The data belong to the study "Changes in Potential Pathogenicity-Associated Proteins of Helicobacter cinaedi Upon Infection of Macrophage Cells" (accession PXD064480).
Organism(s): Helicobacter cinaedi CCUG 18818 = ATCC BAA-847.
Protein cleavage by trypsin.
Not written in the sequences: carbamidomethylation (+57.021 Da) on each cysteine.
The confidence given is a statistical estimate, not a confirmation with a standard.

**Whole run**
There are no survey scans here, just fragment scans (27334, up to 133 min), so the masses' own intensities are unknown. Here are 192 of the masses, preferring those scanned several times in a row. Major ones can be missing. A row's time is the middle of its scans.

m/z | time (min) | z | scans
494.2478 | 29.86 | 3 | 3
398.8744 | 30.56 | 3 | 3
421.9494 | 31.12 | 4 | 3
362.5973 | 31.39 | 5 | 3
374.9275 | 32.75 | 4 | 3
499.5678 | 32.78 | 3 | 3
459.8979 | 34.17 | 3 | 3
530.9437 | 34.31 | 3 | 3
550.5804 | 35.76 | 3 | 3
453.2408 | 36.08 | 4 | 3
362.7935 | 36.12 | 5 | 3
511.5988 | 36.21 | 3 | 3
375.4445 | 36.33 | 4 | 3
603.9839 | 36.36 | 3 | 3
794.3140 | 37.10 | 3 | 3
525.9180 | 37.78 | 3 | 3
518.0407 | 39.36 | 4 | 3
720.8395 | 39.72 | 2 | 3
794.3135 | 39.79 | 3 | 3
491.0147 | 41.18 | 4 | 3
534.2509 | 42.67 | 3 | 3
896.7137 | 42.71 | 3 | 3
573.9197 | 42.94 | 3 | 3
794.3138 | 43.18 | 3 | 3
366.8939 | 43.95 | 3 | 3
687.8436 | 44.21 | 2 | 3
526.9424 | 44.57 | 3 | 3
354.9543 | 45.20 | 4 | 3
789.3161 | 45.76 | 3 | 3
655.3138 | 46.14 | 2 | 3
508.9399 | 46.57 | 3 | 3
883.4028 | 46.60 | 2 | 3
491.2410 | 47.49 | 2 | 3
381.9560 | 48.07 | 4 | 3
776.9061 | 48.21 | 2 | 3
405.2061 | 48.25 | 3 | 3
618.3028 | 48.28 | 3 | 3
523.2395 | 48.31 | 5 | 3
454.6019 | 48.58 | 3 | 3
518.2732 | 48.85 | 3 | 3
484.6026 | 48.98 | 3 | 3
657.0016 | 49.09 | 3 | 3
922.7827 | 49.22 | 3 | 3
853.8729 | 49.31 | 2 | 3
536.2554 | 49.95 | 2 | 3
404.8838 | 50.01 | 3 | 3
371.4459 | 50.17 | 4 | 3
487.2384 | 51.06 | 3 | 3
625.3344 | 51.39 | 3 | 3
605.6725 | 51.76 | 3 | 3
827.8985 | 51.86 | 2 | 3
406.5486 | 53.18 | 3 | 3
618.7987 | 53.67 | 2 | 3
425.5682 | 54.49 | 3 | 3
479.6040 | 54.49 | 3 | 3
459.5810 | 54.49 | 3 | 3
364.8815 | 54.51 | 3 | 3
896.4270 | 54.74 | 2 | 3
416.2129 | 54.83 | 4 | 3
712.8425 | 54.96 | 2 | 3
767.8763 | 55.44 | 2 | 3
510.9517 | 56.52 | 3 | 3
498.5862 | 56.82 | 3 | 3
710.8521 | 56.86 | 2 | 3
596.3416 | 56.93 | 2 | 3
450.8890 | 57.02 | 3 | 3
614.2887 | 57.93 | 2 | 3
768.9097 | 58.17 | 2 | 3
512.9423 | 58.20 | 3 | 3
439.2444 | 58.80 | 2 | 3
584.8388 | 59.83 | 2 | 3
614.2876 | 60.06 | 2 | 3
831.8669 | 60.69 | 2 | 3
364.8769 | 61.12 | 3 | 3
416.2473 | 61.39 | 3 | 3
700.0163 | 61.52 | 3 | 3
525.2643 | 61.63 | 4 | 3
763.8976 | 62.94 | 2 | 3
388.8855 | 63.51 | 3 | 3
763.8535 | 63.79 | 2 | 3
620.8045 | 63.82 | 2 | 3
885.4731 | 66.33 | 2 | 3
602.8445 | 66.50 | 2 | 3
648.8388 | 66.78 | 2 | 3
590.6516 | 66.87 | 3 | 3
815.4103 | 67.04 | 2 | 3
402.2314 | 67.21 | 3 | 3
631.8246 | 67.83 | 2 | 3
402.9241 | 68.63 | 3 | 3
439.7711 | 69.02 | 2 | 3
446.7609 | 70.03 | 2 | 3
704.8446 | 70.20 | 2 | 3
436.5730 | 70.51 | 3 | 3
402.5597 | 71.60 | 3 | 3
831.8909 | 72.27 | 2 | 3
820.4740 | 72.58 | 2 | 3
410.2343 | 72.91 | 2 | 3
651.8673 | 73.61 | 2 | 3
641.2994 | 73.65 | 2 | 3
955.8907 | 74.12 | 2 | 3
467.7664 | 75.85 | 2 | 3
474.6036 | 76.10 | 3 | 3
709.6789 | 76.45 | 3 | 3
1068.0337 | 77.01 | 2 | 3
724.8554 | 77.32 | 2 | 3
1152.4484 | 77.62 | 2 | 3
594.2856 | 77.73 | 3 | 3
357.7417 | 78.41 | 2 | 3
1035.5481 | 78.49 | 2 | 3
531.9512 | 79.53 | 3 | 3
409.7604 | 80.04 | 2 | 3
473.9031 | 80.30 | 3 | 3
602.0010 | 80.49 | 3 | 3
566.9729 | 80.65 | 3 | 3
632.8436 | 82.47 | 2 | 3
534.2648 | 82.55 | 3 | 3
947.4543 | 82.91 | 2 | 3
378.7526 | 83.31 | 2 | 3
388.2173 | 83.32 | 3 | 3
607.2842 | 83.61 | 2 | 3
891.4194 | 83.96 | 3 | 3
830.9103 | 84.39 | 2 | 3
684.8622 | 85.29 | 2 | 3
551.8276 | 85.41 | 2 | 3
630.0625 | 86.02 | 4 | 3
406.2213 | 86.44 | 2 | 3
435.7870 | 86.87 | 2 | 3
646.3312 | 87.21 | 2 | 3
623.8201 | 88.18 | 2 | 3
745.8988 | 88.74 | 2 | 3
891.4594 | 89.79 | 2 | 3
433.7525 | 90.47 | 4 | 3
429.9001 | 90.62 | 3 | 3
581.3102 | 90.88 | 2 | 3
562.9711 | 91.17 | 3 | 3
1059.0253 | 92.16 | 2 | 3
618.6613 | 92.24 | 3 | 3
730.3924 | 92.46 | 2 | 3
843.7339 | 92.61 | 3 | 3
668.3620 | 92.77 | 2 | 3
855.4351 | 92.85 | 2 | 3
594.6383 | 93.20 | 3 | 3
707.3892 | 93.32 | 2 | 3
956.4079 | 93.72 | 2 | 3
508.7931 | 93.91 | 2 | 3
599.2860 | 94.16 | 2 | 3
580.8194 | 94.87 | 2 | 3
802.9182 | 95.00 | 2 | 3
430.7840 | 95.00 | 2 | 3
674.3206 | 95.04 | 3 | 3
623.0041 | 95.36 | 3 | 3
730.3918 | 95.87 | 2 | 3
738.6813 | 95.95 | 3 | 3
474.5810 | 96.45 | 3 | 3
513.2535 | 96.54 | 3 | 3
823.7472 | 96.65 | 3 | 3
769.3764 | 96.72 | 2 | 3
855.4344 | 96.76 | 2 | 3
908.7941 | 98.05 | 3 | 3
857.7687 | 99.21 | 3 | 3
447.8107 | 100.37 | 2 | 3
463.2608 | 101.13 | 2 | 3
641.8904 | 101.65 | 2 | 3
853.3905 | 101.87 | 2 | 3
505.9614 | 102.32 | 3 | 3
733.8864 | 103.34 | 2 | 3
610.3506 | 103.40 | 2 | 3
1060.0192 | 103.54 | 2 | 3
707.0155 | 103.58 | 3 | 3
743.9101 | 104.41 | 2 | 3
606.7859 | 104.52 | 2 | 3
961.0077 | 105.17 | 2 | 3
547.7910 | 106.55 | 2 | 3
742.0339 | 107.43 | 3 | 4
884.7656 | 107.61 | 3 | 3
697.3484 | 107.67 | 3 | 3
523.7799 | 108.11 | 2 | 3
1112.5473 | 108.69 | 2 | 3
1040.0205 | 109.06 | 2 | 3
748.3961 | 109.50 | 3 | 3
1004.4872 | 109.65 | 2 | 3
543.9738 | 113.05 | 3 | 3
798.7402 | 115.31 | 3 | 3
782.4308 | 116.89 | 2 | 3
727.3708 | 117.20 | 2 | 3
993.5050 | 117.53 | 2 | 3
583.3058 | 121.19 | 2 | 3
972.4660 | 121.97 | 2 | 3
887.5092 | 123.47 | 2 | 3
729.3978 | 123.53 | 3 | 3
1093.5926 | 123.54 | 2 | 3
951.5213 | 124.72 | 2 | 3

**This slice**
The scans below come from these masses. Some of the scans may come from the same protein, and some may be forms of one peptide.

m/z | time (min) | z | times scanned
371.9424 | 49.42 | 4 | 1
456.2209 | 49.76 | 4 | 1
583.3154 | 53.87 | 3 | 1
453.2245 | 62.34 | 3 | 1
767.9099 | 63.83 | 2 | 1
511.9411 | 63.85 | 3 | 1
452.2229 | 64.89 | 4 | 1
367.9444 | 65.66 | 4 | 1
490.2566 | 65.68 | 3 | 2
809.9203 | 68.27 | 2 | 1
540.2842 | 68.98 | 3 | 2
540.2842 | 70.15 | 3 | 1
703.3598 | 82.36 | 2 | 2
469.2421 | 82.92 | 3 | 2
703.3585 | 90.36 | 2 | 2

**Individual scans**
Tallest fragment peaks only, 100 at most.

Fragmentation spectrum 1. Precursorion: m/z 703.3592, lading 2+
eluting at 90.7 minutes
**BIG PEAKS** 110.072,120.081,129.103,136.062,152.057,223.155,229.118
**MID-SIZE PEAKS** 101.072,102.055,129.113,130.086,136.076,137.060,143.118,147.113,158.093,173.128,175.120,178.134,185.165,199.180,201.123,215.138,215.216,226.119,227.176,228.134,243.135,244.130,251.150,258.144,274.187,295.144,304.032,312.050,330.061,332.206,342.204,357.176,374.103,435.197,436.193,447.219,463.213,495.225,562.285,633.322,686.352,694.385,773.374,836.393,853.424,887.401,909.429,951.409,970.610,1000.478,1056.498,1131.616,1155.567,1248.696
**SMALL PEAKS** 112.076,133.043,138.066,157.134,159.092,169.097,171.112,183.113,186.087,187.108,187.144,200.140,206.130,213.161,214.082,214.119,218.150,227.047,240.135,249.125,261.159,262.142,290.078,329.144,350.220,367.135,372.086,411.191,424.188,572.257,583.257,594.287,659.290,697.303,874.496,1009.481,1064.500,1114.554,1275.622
Ranked matches:
- HIVFFEAVGGSDK - 99%
Peaks accounted for:
147.113: y1
262.142: y2
463.213: y5
562.285: y6
633.322: y7
909.429: y9
1056.498: y10
1155.567: y11
251.150: b2
350.220: b3
129.103: y1-H2O
130.086: y1-NH3
244.130: y2-H2O
332.206: b3-H2O
223.155: a2
214.119: int(VGG)
228.134: int(AVG)
357.176: int(EAVG)
424.188: int(FFE)
495.225: int(FFEA)
102.055: E immonium
110.072: H immonium
120.081: F immonium

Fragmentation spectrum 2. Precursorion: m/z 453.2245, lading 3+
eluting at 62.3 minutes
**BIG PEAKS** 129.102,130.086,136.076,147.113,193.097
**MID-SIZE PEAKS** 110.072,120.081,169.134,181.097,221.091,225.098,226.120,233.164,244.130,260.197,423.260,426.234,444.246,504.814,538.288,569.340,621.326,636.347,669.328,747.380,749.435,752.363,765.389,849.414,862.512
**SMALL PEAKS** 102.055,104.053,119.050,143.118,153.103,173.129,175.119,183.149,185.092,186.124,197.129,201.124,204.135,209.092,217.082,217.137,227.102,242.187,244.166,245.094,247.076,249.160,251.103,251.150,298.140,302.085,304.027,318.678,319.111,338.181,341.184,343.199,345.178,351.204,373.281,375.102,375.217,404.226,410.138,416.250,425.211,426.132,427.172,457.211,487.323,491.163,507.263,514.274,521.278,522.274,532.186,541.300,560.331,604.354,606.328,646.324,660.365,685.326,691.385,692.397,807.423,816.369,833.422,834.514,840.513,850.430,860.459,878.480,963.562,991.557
Ranked matches:
- KDTVPM[Oxidation]MDYLK at M+1 - 60%
- KDTVPMM[Oxidation]DYLK at M+1 - 40%
Localization is not certain.
Peaks accounted for under the best match:
147.113: y1
260.197: y2
423.260: y3
538.288: y4
669.328: y5
816.369: y6
457.211: y7++
244.130: b2
345.178: b3
444.246: b4
541.300: b5
129.102: y1-H2O
130.086: y1-NH3
242.187: y2-H2O
752.363: y6-CH4SO
849.414: y7-CH4SO
425.211: y7-CH4SO++
226.120: b2-H2O
227.102: b2-NH3
426.234: b4-H2O
416.250: a4
410.138: int(MDY)
491.163: int(PM[Oxidation]MD)
104.053: M immonium
136.076: Y immonium

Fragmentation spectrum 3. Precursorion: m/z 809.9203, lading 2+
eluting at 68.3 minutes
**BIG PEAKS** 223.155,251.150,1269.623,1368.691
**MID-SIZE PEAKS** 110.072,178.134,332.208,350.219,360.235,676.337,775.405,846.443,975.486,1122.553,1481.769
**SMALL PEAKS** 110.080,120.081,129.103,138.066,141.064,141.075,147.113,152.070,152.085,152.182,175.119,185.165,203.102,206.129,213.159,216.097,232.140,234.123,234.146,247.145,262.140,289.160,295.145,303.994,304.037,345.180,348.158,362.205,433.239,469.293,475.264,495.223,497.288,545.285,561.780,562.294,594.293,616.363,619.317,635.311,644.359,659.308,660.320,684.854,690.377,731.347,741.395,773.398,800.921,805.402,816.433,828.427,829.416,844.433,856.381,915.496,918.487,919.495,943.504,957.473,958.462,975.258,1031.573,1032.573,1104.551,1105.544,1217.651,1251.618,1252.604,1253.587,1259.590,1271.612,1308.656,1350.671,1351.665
Compared with scan 1, the neutral mass is about 213.12 Da heavier. Recurring here: that scan's b2 and b3. Moved by the same mass: that scan's y1 to 360.235 (y3 here), y2 to 475.264 (y4 here), y5 to 676.337 (y7 here), y6 to 775.405 (y8 here), y7 to 846.443 (y9 here).
Ranked matches:
- HIVFFEAVGGSDKGR - 99%
Peaks accounted for:
175.119: y1
232.140: y2
360.235: y3
475.264: y4
562.294: y5
619.317: y6
676.337: y7
775.405: y8
846.443: y9
975.486: y10
1122.553: y11
561.780: y11++
1269.623: y12
635.311: y12++
1368.691: y13
684.854: y13++
1481.769: y14
741.395: y14++
251.150: b2
350.219: b3
497.288: b4
644.359: b5
773.398: b6
844.433: b7
943.504: b8
659.308: y7-NH3
828.427: y9-H2O
829.416: y9-NH3
957.473: y10-H2O
958.462: y10-NH3
1104.551: y11-H2O
1251.618: y12-H2O
1252.604: y12-NH3
1350.671: y13-H2O
1351.665: y13-NH3
332.208: b3-H2O
223.155: a2
469.293: a4
616.363: a5
800.921: precursor-H2O++
185.165: int(IV-CO)
213.159: int(IV)
247.145: int(VF)
295.145: int(FF)
348.158: int(FEA)
495.223: int(FFEA)
110.072: H immonium
120.081: F immonium

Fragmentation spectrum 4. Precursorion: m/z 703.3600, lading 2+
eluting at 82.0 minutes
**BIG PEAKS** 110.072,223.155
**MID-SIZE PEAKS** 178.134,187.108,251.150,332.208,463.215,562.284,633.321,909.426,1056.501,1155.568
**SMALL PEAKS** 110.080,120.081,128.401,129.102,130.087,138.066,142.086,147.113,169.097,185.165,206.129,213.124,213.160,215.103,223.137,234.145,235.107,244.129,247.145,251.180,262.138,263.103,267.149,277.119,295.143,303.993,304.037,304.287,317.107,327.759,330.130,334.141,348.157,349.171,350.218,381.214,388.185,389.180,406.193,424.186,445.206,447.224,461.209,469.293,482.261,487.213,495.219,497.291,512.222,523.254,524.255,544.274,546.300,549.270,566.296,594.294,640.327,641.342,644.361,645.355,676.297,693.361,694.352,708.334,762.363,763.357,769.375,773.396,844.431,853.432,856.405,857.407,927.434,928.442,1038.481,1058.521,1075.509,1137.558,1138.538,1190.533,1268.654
Same precursor as scan 1, but 9 min earlier. Recurring here: that scan's y1, y2, y5, y6, y7, y9, y10 and y11.
Ranked matches:
- HIVFFEAVGGSDK - 99%
Peaks accounted for:
147.113: y1
262.138: y2
349.171: y3
406.193: y4
463.215: y5
562.284: y6
633.321: y7
762.363: y8
909.426: y9
1056.501: y10
1155.568: y11
1268.654: y12
251.150: b2
350.218: b3
497.291: b4
644.361: b5
773.396: b6
844.431: b7
129.102: y1-H2O
130.087: y1-NH3
244.129: y2-H2O
388.185: y4-H2O
445.206: y5-H2O
544.274: y6-H2O
1038.481: y10-H2O
1137.558: y11-H2O
1138.538: y11-NH3
332.208: b3-H2O
223.155: a2
469.293: a4
694.352: precursor-H2O++
185.165: int(IV-CO)
213.160: int(IV)
247.145: int(VF)
267.149: int(FF-CO)
277.119: int(FE)
295.143: int(FF)
317.107: int(GGSD)
348.157: int(FEA)
424.186: int(FFE)
447.224: int(FEAV)
523.254: int(VFFE)
110.072: H immonium
120.081: F immonium

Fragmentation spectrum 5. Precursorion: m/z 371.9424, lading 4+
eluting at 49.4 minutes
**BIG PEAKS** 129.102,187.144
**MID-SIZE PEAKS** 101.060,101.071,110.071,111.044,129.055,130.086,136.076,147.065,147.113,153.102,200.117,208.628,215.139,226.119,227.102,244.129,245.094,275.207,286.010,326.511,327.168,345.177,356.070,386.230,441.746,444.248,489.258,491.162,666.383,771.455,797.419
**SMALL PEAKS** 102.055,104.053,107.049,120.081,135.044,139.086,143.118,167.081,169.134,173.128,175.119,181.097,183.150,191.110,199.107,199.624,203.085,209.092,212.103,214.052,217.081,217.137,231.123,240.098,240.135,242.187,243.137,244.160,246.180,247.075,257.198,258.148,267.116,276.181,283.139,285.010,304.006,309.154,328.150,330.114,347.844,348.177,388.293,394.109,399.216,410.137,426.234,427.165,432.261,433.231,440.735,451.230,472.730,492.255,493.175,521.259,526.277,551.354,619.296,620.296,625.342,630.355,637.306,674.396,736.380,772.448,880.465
Ranked matches:
- KDTVPM[Oxidation]MDYLKK - 98%
Peaks accounted for:
147.113: y1
275.207: y2
388.293: y3
551.354: y4
276.181: y4++
666.383: y5
797.419: y6
399.216: y6++
472.730: y7++
521.259: y8++
347.844: y8+++
244.129: b2
345.177: b3
444.248: b4
129.102: y1-H2O
130.086: y1-NH3
257.198: y2-H2O
880.465: y7-CH4SO
440.735: y7-CH4SO++
489.258: y8-CH4SO++
226.119: b2-H2O
227.102: b2-NH3
327.168: b3-H2O
328.150: b3-NH3
426.234: b4-H2O
394.109: int(M[Oxidation]MD)
410.137: int(MDY)
491.162: int(PM[Oxidation]MD)
104.053: M immonium
136.076: Y immonium
348.177: y8+++ isotope

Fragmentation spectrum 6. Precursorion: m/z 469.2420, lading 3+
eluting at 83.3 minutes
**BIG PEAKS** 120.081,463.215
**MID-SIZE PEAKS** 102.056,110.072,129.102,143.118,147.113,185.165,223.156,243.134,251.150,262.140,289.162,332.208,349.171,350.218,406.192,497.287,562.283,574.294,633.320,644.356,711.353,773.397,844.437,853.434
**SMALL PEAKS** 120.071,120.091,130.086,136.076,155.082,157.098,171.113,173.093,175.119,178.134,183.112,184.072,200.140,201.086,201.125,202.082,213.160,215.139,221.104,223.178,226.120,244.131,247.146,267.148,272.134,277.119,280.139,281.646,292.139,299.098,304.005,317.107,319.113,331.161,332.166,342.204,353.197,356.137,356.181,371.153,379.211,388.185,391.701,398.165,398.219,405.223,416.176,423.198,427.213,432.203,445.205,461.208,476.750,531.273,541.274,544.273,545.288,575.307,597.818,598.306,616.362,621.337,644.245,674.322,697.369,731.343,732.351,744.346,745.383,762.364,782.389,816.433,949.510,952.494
The same neutral mass as scan 1, in a different charge state, but 7 min earlier. The peaks in common include that scan's b2, b3, y1, y2, y5, y6 and y7.
Ranked matches:
- HIVFFEAVGGSDK - 99%
Peaks accounted for:
147.113: y1
262.140: y2
349.171: y3
406.192: y4
463.215: y5
562.283: y6
281.646: y6++
633.320: y7
762.364: y8
251.150: b2
350.218: b3
497.287: b4
644.356: b5
773.397: b6
844.437: b7
129.102: y1-H2O
130.086: y1-NH3
244.131: y2-H2O
331.161: y3-H2O
388.185: y4-H2O
445.205: y5-H2O
544.273: y6-H2O
744.346: y8-H2O
332.208: b3-H2O
223.156: a2
616.362: a5
143.118: int(AV-CO)
157.098: int(VG)
171.113: int(AV)
173.093: int(EA-CO)
184.072: int(GGS-H2O)
185.165: int(IV-CO)
201.086: int(EA)
202.082: int(GGS)
213.160: int(IV)
247.146: int(VF)
277.119: int(FE)
317.107: int(GGSD)
102.056: E immonium
110.072: H immonium
120.081: F immonium

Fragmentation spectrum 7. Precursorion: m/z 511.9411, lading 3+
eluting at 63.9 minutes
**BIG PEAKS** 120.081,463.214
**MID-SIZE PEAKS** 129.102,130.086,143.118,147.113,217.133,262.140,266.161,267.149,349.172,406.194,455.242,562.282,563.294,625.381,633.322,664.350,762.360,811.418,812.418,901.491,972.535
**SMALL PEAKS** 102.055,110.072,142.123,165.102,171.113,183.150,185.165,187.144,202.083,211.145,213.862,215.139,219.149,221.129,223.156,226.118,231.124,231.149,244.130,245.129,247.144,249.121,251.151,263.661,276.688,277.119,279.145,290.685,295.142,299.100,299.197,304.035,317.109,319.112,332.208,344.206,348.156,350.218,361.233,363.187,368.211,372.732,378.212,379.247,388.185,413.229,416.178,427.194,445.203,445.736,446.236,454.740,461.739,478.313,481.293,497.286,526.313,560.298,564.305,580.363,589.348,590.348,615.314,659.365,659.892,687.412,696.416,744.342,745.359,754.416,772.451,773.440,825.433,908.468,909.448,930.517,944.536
Relative to scan 4, the neutral mass is about 128.10 Da heavier. The peaks in common include scan 4's y1, y2, y3, y4, y5, y6, y7 and y8. Shifted by that mass: scan 4's b2 to 379.247 (b3 here), b3 to 478.313 (b4 here), b4 to 625.381 (b5 here), b5 to 772.451 (b6 here), b6 to 901.491 (b7 here).
Ranked matches:
- KHIVFFEAVGGSDK - 99%
Peaks accounted for:
147.113: y1
262.140: y2
349.172: y3
406.194: y4
463.214: y5
562.282: y6
633.322: y7
762.360: y8
266.161: b2
379.247: b3
478.313: b4
625.381: b5
772.451: b6
901.491: b7
972.535: b8
129.102: y1-H2O
130.086: y1-NH3
244.130: y2-H2O
388.185: y4-H2O
445.203: y5-H2O
615.314: y7-H2O
361.233: b3-H2O
231.149: b4-NH3++
378.212: b6-NH3++
944.536: a8
143.118: int(AV-CO)
171.113: int(AV)
202.083: int(GGS)
219.149: int(VF-CO)
223.156: int(HI-CO)
247.144: int(VF)
249.121: int(FE-CO)
251.151: int(HI)
267.149: int(FF-CO)
277.119: int(FE)
295.142: int(FF)
317.109: int(GGSD)
348.156: int(FEA)
350.218: int(HIV)
497.286: int(HIVF)
102.055: E immonium
110.072: H immonium
120.081: F immonium
Likely co-fragmented peptide: LPFTTVSEK (2+, m/z 511.28): b2 211.145, y3 363.187, y6 664.350, y7 811.418, y8 908.468

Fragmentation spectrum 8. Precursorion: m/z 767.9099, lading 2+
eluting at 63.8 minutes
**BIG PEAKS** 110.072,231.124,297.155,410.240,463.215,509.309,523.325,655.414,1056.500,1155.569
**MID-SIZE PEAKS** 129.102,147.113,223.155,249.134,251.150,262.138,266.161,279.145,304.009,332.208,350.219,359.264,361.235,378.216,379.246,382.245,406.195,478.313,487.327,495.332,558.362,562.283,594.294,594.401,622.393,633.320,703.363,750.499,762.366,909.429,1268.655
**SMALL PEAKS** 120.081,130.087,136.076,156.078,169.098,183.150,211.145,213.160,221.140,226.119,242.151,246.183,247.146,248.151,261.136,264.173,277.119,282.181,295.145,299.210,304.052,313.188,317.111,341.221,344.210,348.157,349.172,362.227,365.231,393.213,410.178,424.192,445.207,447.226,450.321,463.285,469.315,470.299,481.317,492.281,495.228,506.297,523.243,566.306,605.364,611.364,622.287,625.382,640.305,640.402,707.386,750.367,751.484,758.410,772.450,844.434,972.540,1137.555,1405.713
Ranked matches:
- KHIVFFEAVGGSDK at M+1 - 99%
Peaks accounted for:
147.113: y1
262.138: y2
349.172: y3
406.195: y4
463.215: y5
562.283: y6
633.320: y7
762.366: y8
909.429: y9
1056.500: y10
1155.569: y11
1268.655: y12
1405.713: y13
703.363: y13++
266.161: b2
379.246: b3
478.313: b4
625.382: b5
772.450: b6
972.540: b8
129.102: y1-H2O
130.087: y1-NH3
445.207: y5-H2O
1137.555: y11-H2O
248.151: b2-H2O
249.134: b2-NH3
361.235: b3-H2O
450.321: a4
317.111: int(GGSD)
348.157: int(FEA)
350.219: int(HIV)
447.226: int(FEAV)
495.228: int(FFEA)
110.072: H immonium
120.081: F immonium

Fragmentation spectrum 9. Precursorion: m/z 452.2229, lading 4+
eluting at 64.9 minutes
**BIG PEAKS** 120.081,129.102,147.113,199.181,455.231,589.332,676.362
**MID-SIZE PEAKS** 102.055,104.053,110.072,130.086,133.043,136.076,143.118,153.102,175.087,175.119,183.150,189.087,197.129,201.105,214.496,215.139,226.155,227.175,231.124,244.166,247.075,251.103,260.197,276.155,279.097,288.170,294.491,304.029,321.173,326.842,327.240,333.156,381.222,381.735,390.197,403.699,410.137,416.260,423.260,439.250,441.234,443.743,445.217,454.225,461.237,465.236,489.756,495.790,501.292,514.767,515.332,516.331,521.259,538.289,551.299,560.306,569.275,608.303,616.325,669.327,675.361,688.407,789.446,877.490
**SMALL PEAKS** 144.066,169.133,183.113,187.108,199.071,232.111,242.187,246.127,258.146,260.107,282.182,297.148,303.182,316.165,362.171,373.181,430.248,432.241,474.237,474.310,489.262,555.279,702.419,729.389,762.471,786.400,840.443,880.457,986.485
Ranked matches:
- DGHRKDTVPMMDYLK - 90%
Peaks accounted for:
147.113: y1
260.197: y2
423.260: y3
538.289: y4
669.327: y5
455.231: b8++
569.275: b10++
129.102: y1-H2O
130.086: y1-NH3
242.187: y2-H2O
521.259: y4-NH3
104.053: M immonium
110.072: H immonium
136.076: Y immonium

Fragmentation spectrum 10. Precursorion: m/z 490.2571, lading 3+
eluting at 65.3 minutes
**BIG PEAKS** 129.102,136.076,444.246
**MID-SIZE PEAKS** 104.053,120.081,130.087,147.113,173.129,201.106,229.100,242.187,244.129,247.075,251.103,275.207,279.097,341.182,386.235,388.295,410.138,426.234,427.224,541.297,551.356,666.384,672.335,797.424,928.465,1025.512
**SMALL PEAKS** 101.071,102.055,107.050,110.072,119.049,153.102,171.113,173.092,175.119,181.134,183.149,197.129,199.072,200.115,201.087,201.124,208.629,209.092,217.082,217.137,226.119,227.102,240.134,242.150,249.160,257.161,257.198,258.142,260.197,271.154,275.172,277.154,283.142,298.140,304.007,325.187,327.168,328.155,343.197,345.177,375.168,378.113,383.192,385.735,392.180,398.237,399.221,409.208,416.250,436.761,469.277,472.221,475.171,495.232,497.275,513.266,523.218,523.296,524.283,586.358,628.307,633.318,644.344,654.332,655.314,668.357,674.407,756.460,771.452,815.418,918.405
Relative to scan 5, this peptide measures about 15.99 Da lighter. Recurring here: that scan's b3, b4, y1, y2, y3, y4, y5 and y6. Shifted by that mass, divided by the ion's charge: scan 5's y8++ to 513.266.
Ranked matches:
- KDTVPMMDYLKK - 99%
Peaks accounted for:
147.113: y1
275.207: y2
388.295: y3
551.356: y4
666.384: y5
797.424: y6
928.465: y7
1025.512: y8
513.266: y8++
244.129: b2
345.177: b3
173.092: b3++
444.246: b4
541.297: b5
271.154: b5++
672.335: b6
918.405: b8
129.102: y1-H2O
130.087: y1-NH3
257.198: y2-H2O
226.119: b2-H2O
227.102: b2-NH3
327.168: b3-H2O
328.155: b3-NH3
426.234: b4-H2O
427.224: b4-NH3
654.332: b6-H2O
655.314: b6-NH3
416.250: a4
644.344: a6
173.129: int(TV-CO)
197.129: int(VP)
199.072: int(DT-H2O)
201.106: int(PM-CO)
201.124: int(TV)
217.082: int(DT)
229.100: int(PM)
242.187: int(LK)
247.075: int(MD)
249.160: int(YL-CO)
251.103: int(DY-CO)
277.154: int(YL)
279.097: int(DY)
378.113: int(MMD)
392.180: int(DYL)
410.138: int(MDY)
475.171: int(PMMD)
104.053: M immonium
136.076: Y immonium

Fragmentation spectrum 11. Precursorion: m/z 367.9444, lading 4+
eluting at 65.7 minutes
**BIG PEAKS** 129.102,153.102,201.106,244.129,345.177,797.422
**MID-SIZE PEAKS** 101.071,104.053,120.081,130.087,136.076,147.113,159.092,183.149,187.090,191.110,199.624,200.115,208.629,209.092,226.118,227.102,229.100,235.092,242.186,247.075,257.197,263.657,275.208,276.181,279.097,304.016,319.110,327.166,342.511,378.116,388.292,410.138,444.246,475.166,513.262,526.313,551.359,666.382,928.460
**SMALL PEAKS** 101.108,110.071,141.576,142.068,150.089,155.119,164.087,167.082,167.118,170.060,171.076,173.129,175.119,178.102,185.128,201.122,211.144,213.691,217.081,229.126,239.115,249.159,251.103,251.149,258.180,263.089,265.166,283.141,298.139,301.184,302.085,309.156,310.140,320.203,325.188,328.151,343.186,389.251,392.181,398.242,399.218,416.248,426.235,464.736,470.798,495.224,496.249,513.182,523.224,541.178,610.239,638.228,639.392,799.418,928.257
The same neutral mass as scan 10, in a different charge state and at about the same time. Recurring here: that scan's y1, y2, y3, y4, y5, y6, y7 and y8++.
Ranked matches:
- KDTVPMMDYLKK - 99%
Peaks accounted for:
147.113: y1
275.208: y2
388.292: y3
551.359: y4
276.181: y4++
666.382: y5
797.422: y6
399.218: y6++
928.460: y7
464.736: y7++
513.262: y8++
342.511: y8+++
244.129: b2
345.177: b3
444.246: b4
129.102: y1-H2O
130.087: y1-NH3
257.197: y2-H2O
258.180: y2-NH3
226.118: b2-H2O
227.102: b2-NH3
327.166: b3-H2O
328.151: b3-NH3
164.087: b3-H2O++
426.235: b4-H2O
101.108: a1
416.248: a4
173.129: int(TV-CO)
201.106: int(PM-CO)
201.122: int(TV)
217.081: int(DT)
229.100: int(PM)
235.092: int(MM-CO)
242.186: int(LK)
247.075: int(MD)
251.103: int(DY-CO)
263.089: int(MM)
279.097: int(DY)
378.116: int(MMD)
392.181: int(DYL)
410.138: int(MDY)
475.166: int(PMMD)
523.224: int(MDYL)
541.178: int(MMDY)
638.228: int(PMMDY)
104.053: M immonium
136.076: Y immonium

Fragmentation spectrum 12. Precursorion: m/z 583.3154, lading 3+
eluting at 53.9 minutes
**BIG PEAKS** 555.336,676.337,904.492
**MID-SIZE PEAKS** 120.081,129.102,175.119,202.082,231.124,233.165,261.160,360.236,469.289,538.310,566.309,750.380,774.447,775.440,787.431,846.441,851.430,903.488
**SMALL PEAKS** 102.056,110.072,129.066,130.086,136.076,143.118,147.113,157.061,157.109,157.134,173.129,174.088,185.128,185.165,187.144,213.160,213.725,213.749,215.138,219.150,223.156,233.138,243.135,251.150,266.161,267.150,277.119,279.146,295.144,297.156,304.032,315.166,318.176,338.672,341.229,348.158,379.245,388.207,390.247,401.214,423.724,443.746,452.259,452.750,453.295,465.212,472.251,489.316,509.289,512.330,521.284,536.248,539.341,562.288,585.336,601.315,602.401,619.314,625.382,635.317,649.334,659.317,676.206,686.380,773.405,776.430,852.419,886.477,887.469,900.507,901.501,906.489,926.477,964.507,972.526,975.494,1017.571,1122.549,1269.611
Ranked matches:
- KHIVFFEAVGGSDKGR at M+1 - 99%
Peaks accounted for:
175.119: y1
360.236: y3
562.288: y5
619.314: y6
676.337: y7
338.672: y7++
388.207: y8++
846.441: y9
423.724: y9++
975.494: y10
1122.549: y11
1269.611: y12
635.317: y12++
266.161: b2
379.245: b3
625.382: b5
901.501: b7
972.526: b8
157.109: y1-H2O
659.317: y7-NH3
202.082: int(GGS)
348.158: int(FEA)
102.056: E immonium
110.072: H immonium
120.081: F immonium

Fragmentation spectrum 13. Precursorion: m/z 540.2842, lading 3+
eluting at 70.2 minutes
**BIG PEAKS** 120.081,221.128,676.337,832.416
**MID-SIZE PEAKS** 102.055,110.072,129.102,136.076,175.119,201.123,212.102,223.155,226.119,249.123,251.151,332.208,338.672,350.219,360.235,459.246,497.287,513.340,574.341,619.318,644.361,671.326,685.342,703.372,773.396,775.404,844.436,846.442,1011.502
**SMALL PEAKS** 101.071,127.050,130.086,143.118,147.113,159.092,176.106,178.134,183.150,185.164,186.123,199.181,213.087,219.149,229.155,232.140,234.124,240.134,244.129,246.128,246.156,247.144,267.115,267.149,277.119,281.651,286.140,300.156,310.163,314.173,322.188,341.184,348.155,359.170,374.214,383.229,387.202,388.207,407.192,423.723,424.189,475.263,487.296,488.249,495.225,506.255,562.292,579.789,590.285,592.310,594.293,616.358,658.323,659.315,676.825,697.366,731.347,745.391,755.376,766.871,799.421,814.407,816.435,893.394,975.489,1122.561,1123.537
Same neutral mass as scan 3, at another charge, but 2 min later. The peaks in common include scan 3's y4, y5, y6, y7, y8, y9, y10 and y11.
Ranked matches:
- HIVFFEAVGGSDKGR - 99%
Peaks accounted for:
175.119: y1
232.140: y2
360.235: y3
475.263: y4
562.292: y5
281.651: y5++
619.318: y6
310.163: y6++
676.337: y7
338.672: y7++
775.404: y8
388.207: y8++
846.442: y9
423.723: y9++
975.489: y10
488.249: y10++
1122.561: y11
251.151: b2
350.219: b3
497.287: b4
644.361: b5
773.396: b6
387.202: b6++
844.436: b7
658.323: y7-H2O
659.315: y7-NH3
332.208: b3-H2O
685.342: b13-H2O++
223.155: a2
616.358: a5
816.435: a7
186.123: int(KG)
219.149: int(VF-CO)
244.129: int(DK)
247.144: int(VF)
249.123: int(FE-CO)
277.119: int(FE)
300.156: int(EAV)
348.155: int(FEA)
424.189: int(FFE)
495.225: int(FFEA)
102.055: E immonium
110.072: H immonium
120.081: F immonium

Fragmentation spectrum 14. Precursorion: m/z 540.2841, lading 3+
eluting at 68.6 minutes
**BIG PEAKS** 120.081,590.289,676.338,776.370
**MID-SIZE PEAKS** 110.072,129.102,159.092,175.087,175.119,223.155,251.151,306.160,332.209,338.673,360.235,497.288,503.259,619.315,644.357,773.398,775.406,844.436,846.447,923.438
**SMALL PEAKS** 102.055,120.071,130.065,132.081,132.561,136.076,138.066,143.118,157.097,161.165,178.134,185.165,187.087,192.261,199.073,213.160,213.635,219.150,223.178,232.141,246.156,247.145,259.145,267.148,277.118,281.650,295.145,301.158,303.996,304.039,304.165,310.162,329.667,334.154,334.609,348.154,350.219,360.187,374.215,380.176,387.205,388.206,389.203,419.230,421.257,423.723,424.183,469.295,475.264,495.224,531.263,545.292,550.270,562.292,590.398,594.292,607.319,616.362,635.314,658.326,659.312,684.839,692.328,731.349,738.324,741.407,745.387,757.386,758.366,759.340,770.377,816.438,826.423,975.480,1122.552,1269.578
Same precursor as scan 13, but 2 min earlier. The peaks in common include scan 13's y7, y7++, y8, y8++, y9, y9++, y10 and y11.
Ranked matches:
- HIVFFEAVGGSDKGR - 99%
Peaks accounted for:
175.119: y1
232.141: y2
360.235: y3
475.264: y4
562.292: y5
281.650: y5++
619.315: y6
310.162: y6++
676.338: y7
338.673: y7++
775.406: y8
388.206: y8++
846.447: y9
423.723: y9++
975.480: y10
1122.552: y11
635.314: y12++
251.151: b2
350.219: b3
497.288: b4
644.357: b5
773.398: b6
387.205: b6++
844.436: b7
301.158: y6-H2O++
658.326: y7-H2O
659.312: y7-NH3
329.667: y7-H2O++
757.386: y8-H2O
332.209: b3-H2O
826.423: b7-H2O
223.155: a2
469.295: a4
616.362: a5
816.438: a7
129.102: int(VG-CO)
157.097: int(VG)
185.165: int(IV-CO)
213.160: int(IV)
219.150: int(VF-CO)
247.145: int(VF)
267.148: int(FF-CO)
277.118: int(FE)
295.145: int(FF)
348.154: int(FEA)
424.183: int(FFE)
495.224: int(FFEA)
102.055: E immonium
110.072: H immonium
120.081: F immonium

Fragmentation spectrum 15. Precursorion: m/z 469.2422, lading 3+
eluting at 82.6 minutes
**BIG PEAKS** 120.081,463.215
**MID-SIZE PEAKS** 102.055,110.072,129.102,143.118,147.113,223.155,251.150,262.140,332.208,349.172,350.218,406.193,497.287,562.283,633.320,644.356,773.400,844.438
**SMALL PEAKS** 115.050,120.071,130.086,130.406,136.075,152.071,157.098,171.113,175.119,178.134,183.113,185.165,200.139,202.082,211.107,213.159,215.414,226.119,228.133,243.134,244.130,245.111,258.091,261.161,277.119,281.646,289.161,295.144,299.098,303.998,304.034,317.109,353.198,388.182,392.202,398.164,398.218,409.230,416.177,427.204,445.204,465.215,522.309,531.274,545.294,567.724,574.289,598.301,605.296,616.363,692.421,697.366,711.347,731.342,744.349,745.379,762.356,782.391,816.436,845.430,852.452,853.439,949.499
The same precursor as scan 6. Shared peaks include that scan's y2, y3, y4, y5, y6, y6++, y7 and y8.
Ranked matches:
- HIVFFEAVGGSDK - 99%
Peaks accounted for:
147.113: y1
262.140: y2
349.172: y3
406.193: y4
463.215: y5
562.283: y6
281.646: y6++
633.320: y7
762.356: y8
251.150: b2
350.218: b3
497.287: b4
644.356: b5
773.400: b6
844.438: b7
129.102: y1-H2O
130.086: y1-NH3
244.130: y2-H2O
245.111: y2-NH3
388.182: y4-H2O
445.204: y5-H2O
744.349: y8-H2O
332.208: b3-H2O
223.155: a2
616.363: a5
816.436: a7
115.050: int(GG)
143.118: int(AV-CO)
157.098: int(VG)
171.113: int(AV)
185.165: int(IV-CO)
202.082: int(GGS)
213.159: int(IV)
228.133: int(AVG)
277.119: int(FE)
295.144: int(FF)
317.109: int(GGSD)
102.055: E immonium
110.072: H immonium
120.081: F immonium

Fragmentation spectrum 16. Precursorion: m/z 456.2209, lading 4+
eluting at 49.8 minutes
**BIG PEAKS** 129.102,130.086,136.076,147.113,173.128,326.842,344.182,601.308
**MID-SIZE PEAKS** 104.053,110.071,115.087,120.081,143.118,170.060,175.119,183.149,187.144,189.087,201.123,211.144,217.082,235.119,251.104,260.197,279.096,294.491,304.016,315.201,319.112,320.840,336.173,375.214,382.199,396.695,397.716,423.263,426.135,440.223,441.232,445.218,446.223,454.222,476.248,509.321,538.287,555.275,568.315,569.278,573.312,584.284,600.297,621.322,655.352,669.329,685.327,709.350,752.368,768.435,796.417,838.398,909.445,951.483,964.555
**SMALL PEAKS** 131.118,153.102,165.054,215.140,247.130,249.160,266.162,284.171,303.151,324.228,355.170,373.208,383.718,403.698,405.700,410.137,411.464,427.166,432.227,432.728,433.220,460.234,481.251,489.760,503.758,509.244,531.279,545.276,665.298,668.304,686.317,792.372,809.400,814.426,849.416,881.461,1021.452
Compared with scan 9, the neutral mass is about 15.99 Da heavier. Shared peaks include scan 9's b10++, y1, y2, y3 and y4. Moved by the same mass: that scan's y5 to 685.327.
Ranked matches:
- DGHRKDTVPMM[Oxidation]DYLK - 70%
- DGHRKDTVPM[Oxidation]MDYLK - 25%
Localization is not certain.
Peaks accounted for under the best match:
147.113: y1
260.197: y2
423.263: y3
538.287: y4
685.327: y5
709.350: b6
355.170: b6++
405.700: b7++
909.445: b8
503.758: b9++
336.173: b9+++
569.278: b10++
838.398: b14++
129.102: y1-H2O
130.086: y1-NH3
621.322: y5-CH4SO
668.304: y5-NH3
752.368: y6-CH4SO
849.416: y7-CH4SO
792.372: b7-H2O
396.695: b7-H2O++
446.223: b8-H2O++
881.461: a8
440.223: precursor-CH4SO++++
426.135: int(M[Oxidation]DY)
104.053: M immonium
110.071: H immonium
136.076: Y immonium

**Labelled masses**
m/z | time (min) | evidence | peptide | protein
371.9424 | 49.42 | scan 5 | KDTVPM[Oxidation]MDYLKK | DUF6815 domain-containing protein (A0AAI8MKN8)
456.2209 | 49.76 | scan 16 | DGHRKDTVPMM[Oxidation]DYLK (site uncertain) | DUF6815 domain-containing protein (A0AAI8MKN8)
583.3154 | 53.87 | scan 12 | KHIVFFEAVGGSDKGR at M+1 | DUF6815 domain-containing protein (A0AAI8MKN8)
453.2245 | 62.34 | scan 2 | KDTVPM[Oxidation]MDYLK at M+1 (site uncertain) | DUF6815 domain-containing protein (A0AAI8MKN8)
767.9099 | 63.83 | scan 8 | KHIVFFEAVGGSDK at M+1 | DUF6815 domain-containing protein (A0AAI8MKN8)
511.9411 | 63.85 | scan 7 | KHIVFFEAVGGSDK | DUF6815 domain-containing protein (A0AAI8MKN8)
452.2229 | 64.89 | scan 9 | DGHRKDTVPMMDYLK | DUF6815 domain-containing protein (A0AAI8MKN8)
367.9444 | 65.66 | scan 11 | KDTVPMMDYLKK | DUF6815 domain-containing protein (A0AAI8MKN8)
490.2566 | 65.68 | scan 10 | KDTVPMMDYLKK | DUF6815 domain-containing protein (A0AAI8MKN8)
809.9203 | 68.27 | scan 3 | HIVFFEAVGGSDKGR | DUF6815 domain-containing protein (A0AAI8MKN8)
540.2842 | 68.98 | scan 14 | HIVFFEAVGGSDKGR | DUF6815 domain-containing protein (A0AAI8MKN8)
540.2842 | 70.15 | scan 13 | HIVFFEAVGGSDKGR | DUF6815 domain-containing protein (A0AAI8MKN8)
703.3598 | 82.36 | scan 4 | HIVFFEAVGGSDK | DUF6815 domain-containing protein (A0AAI8MKN8)
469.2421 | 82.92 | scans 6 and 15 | HIVFFEAVGGSDK | DUF6815 domain-containing protein (A0AAI8MKN8)
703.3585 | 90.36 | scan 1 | HIVFFEAVGGSDK | DUF6815 domain-containing protein (A0AAI8MKN8)

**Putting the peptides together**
- Scans 1, 2, 3, 4, 5, 6, 7, 8, 9, 10, 11, 12, 13, 14, 15 and 16: 7 peptides of DUF6815 domain-containing protein (HCBAA847_0066, A0AAI8MKN8). These scans cover residues 4-35 of its 372 residues.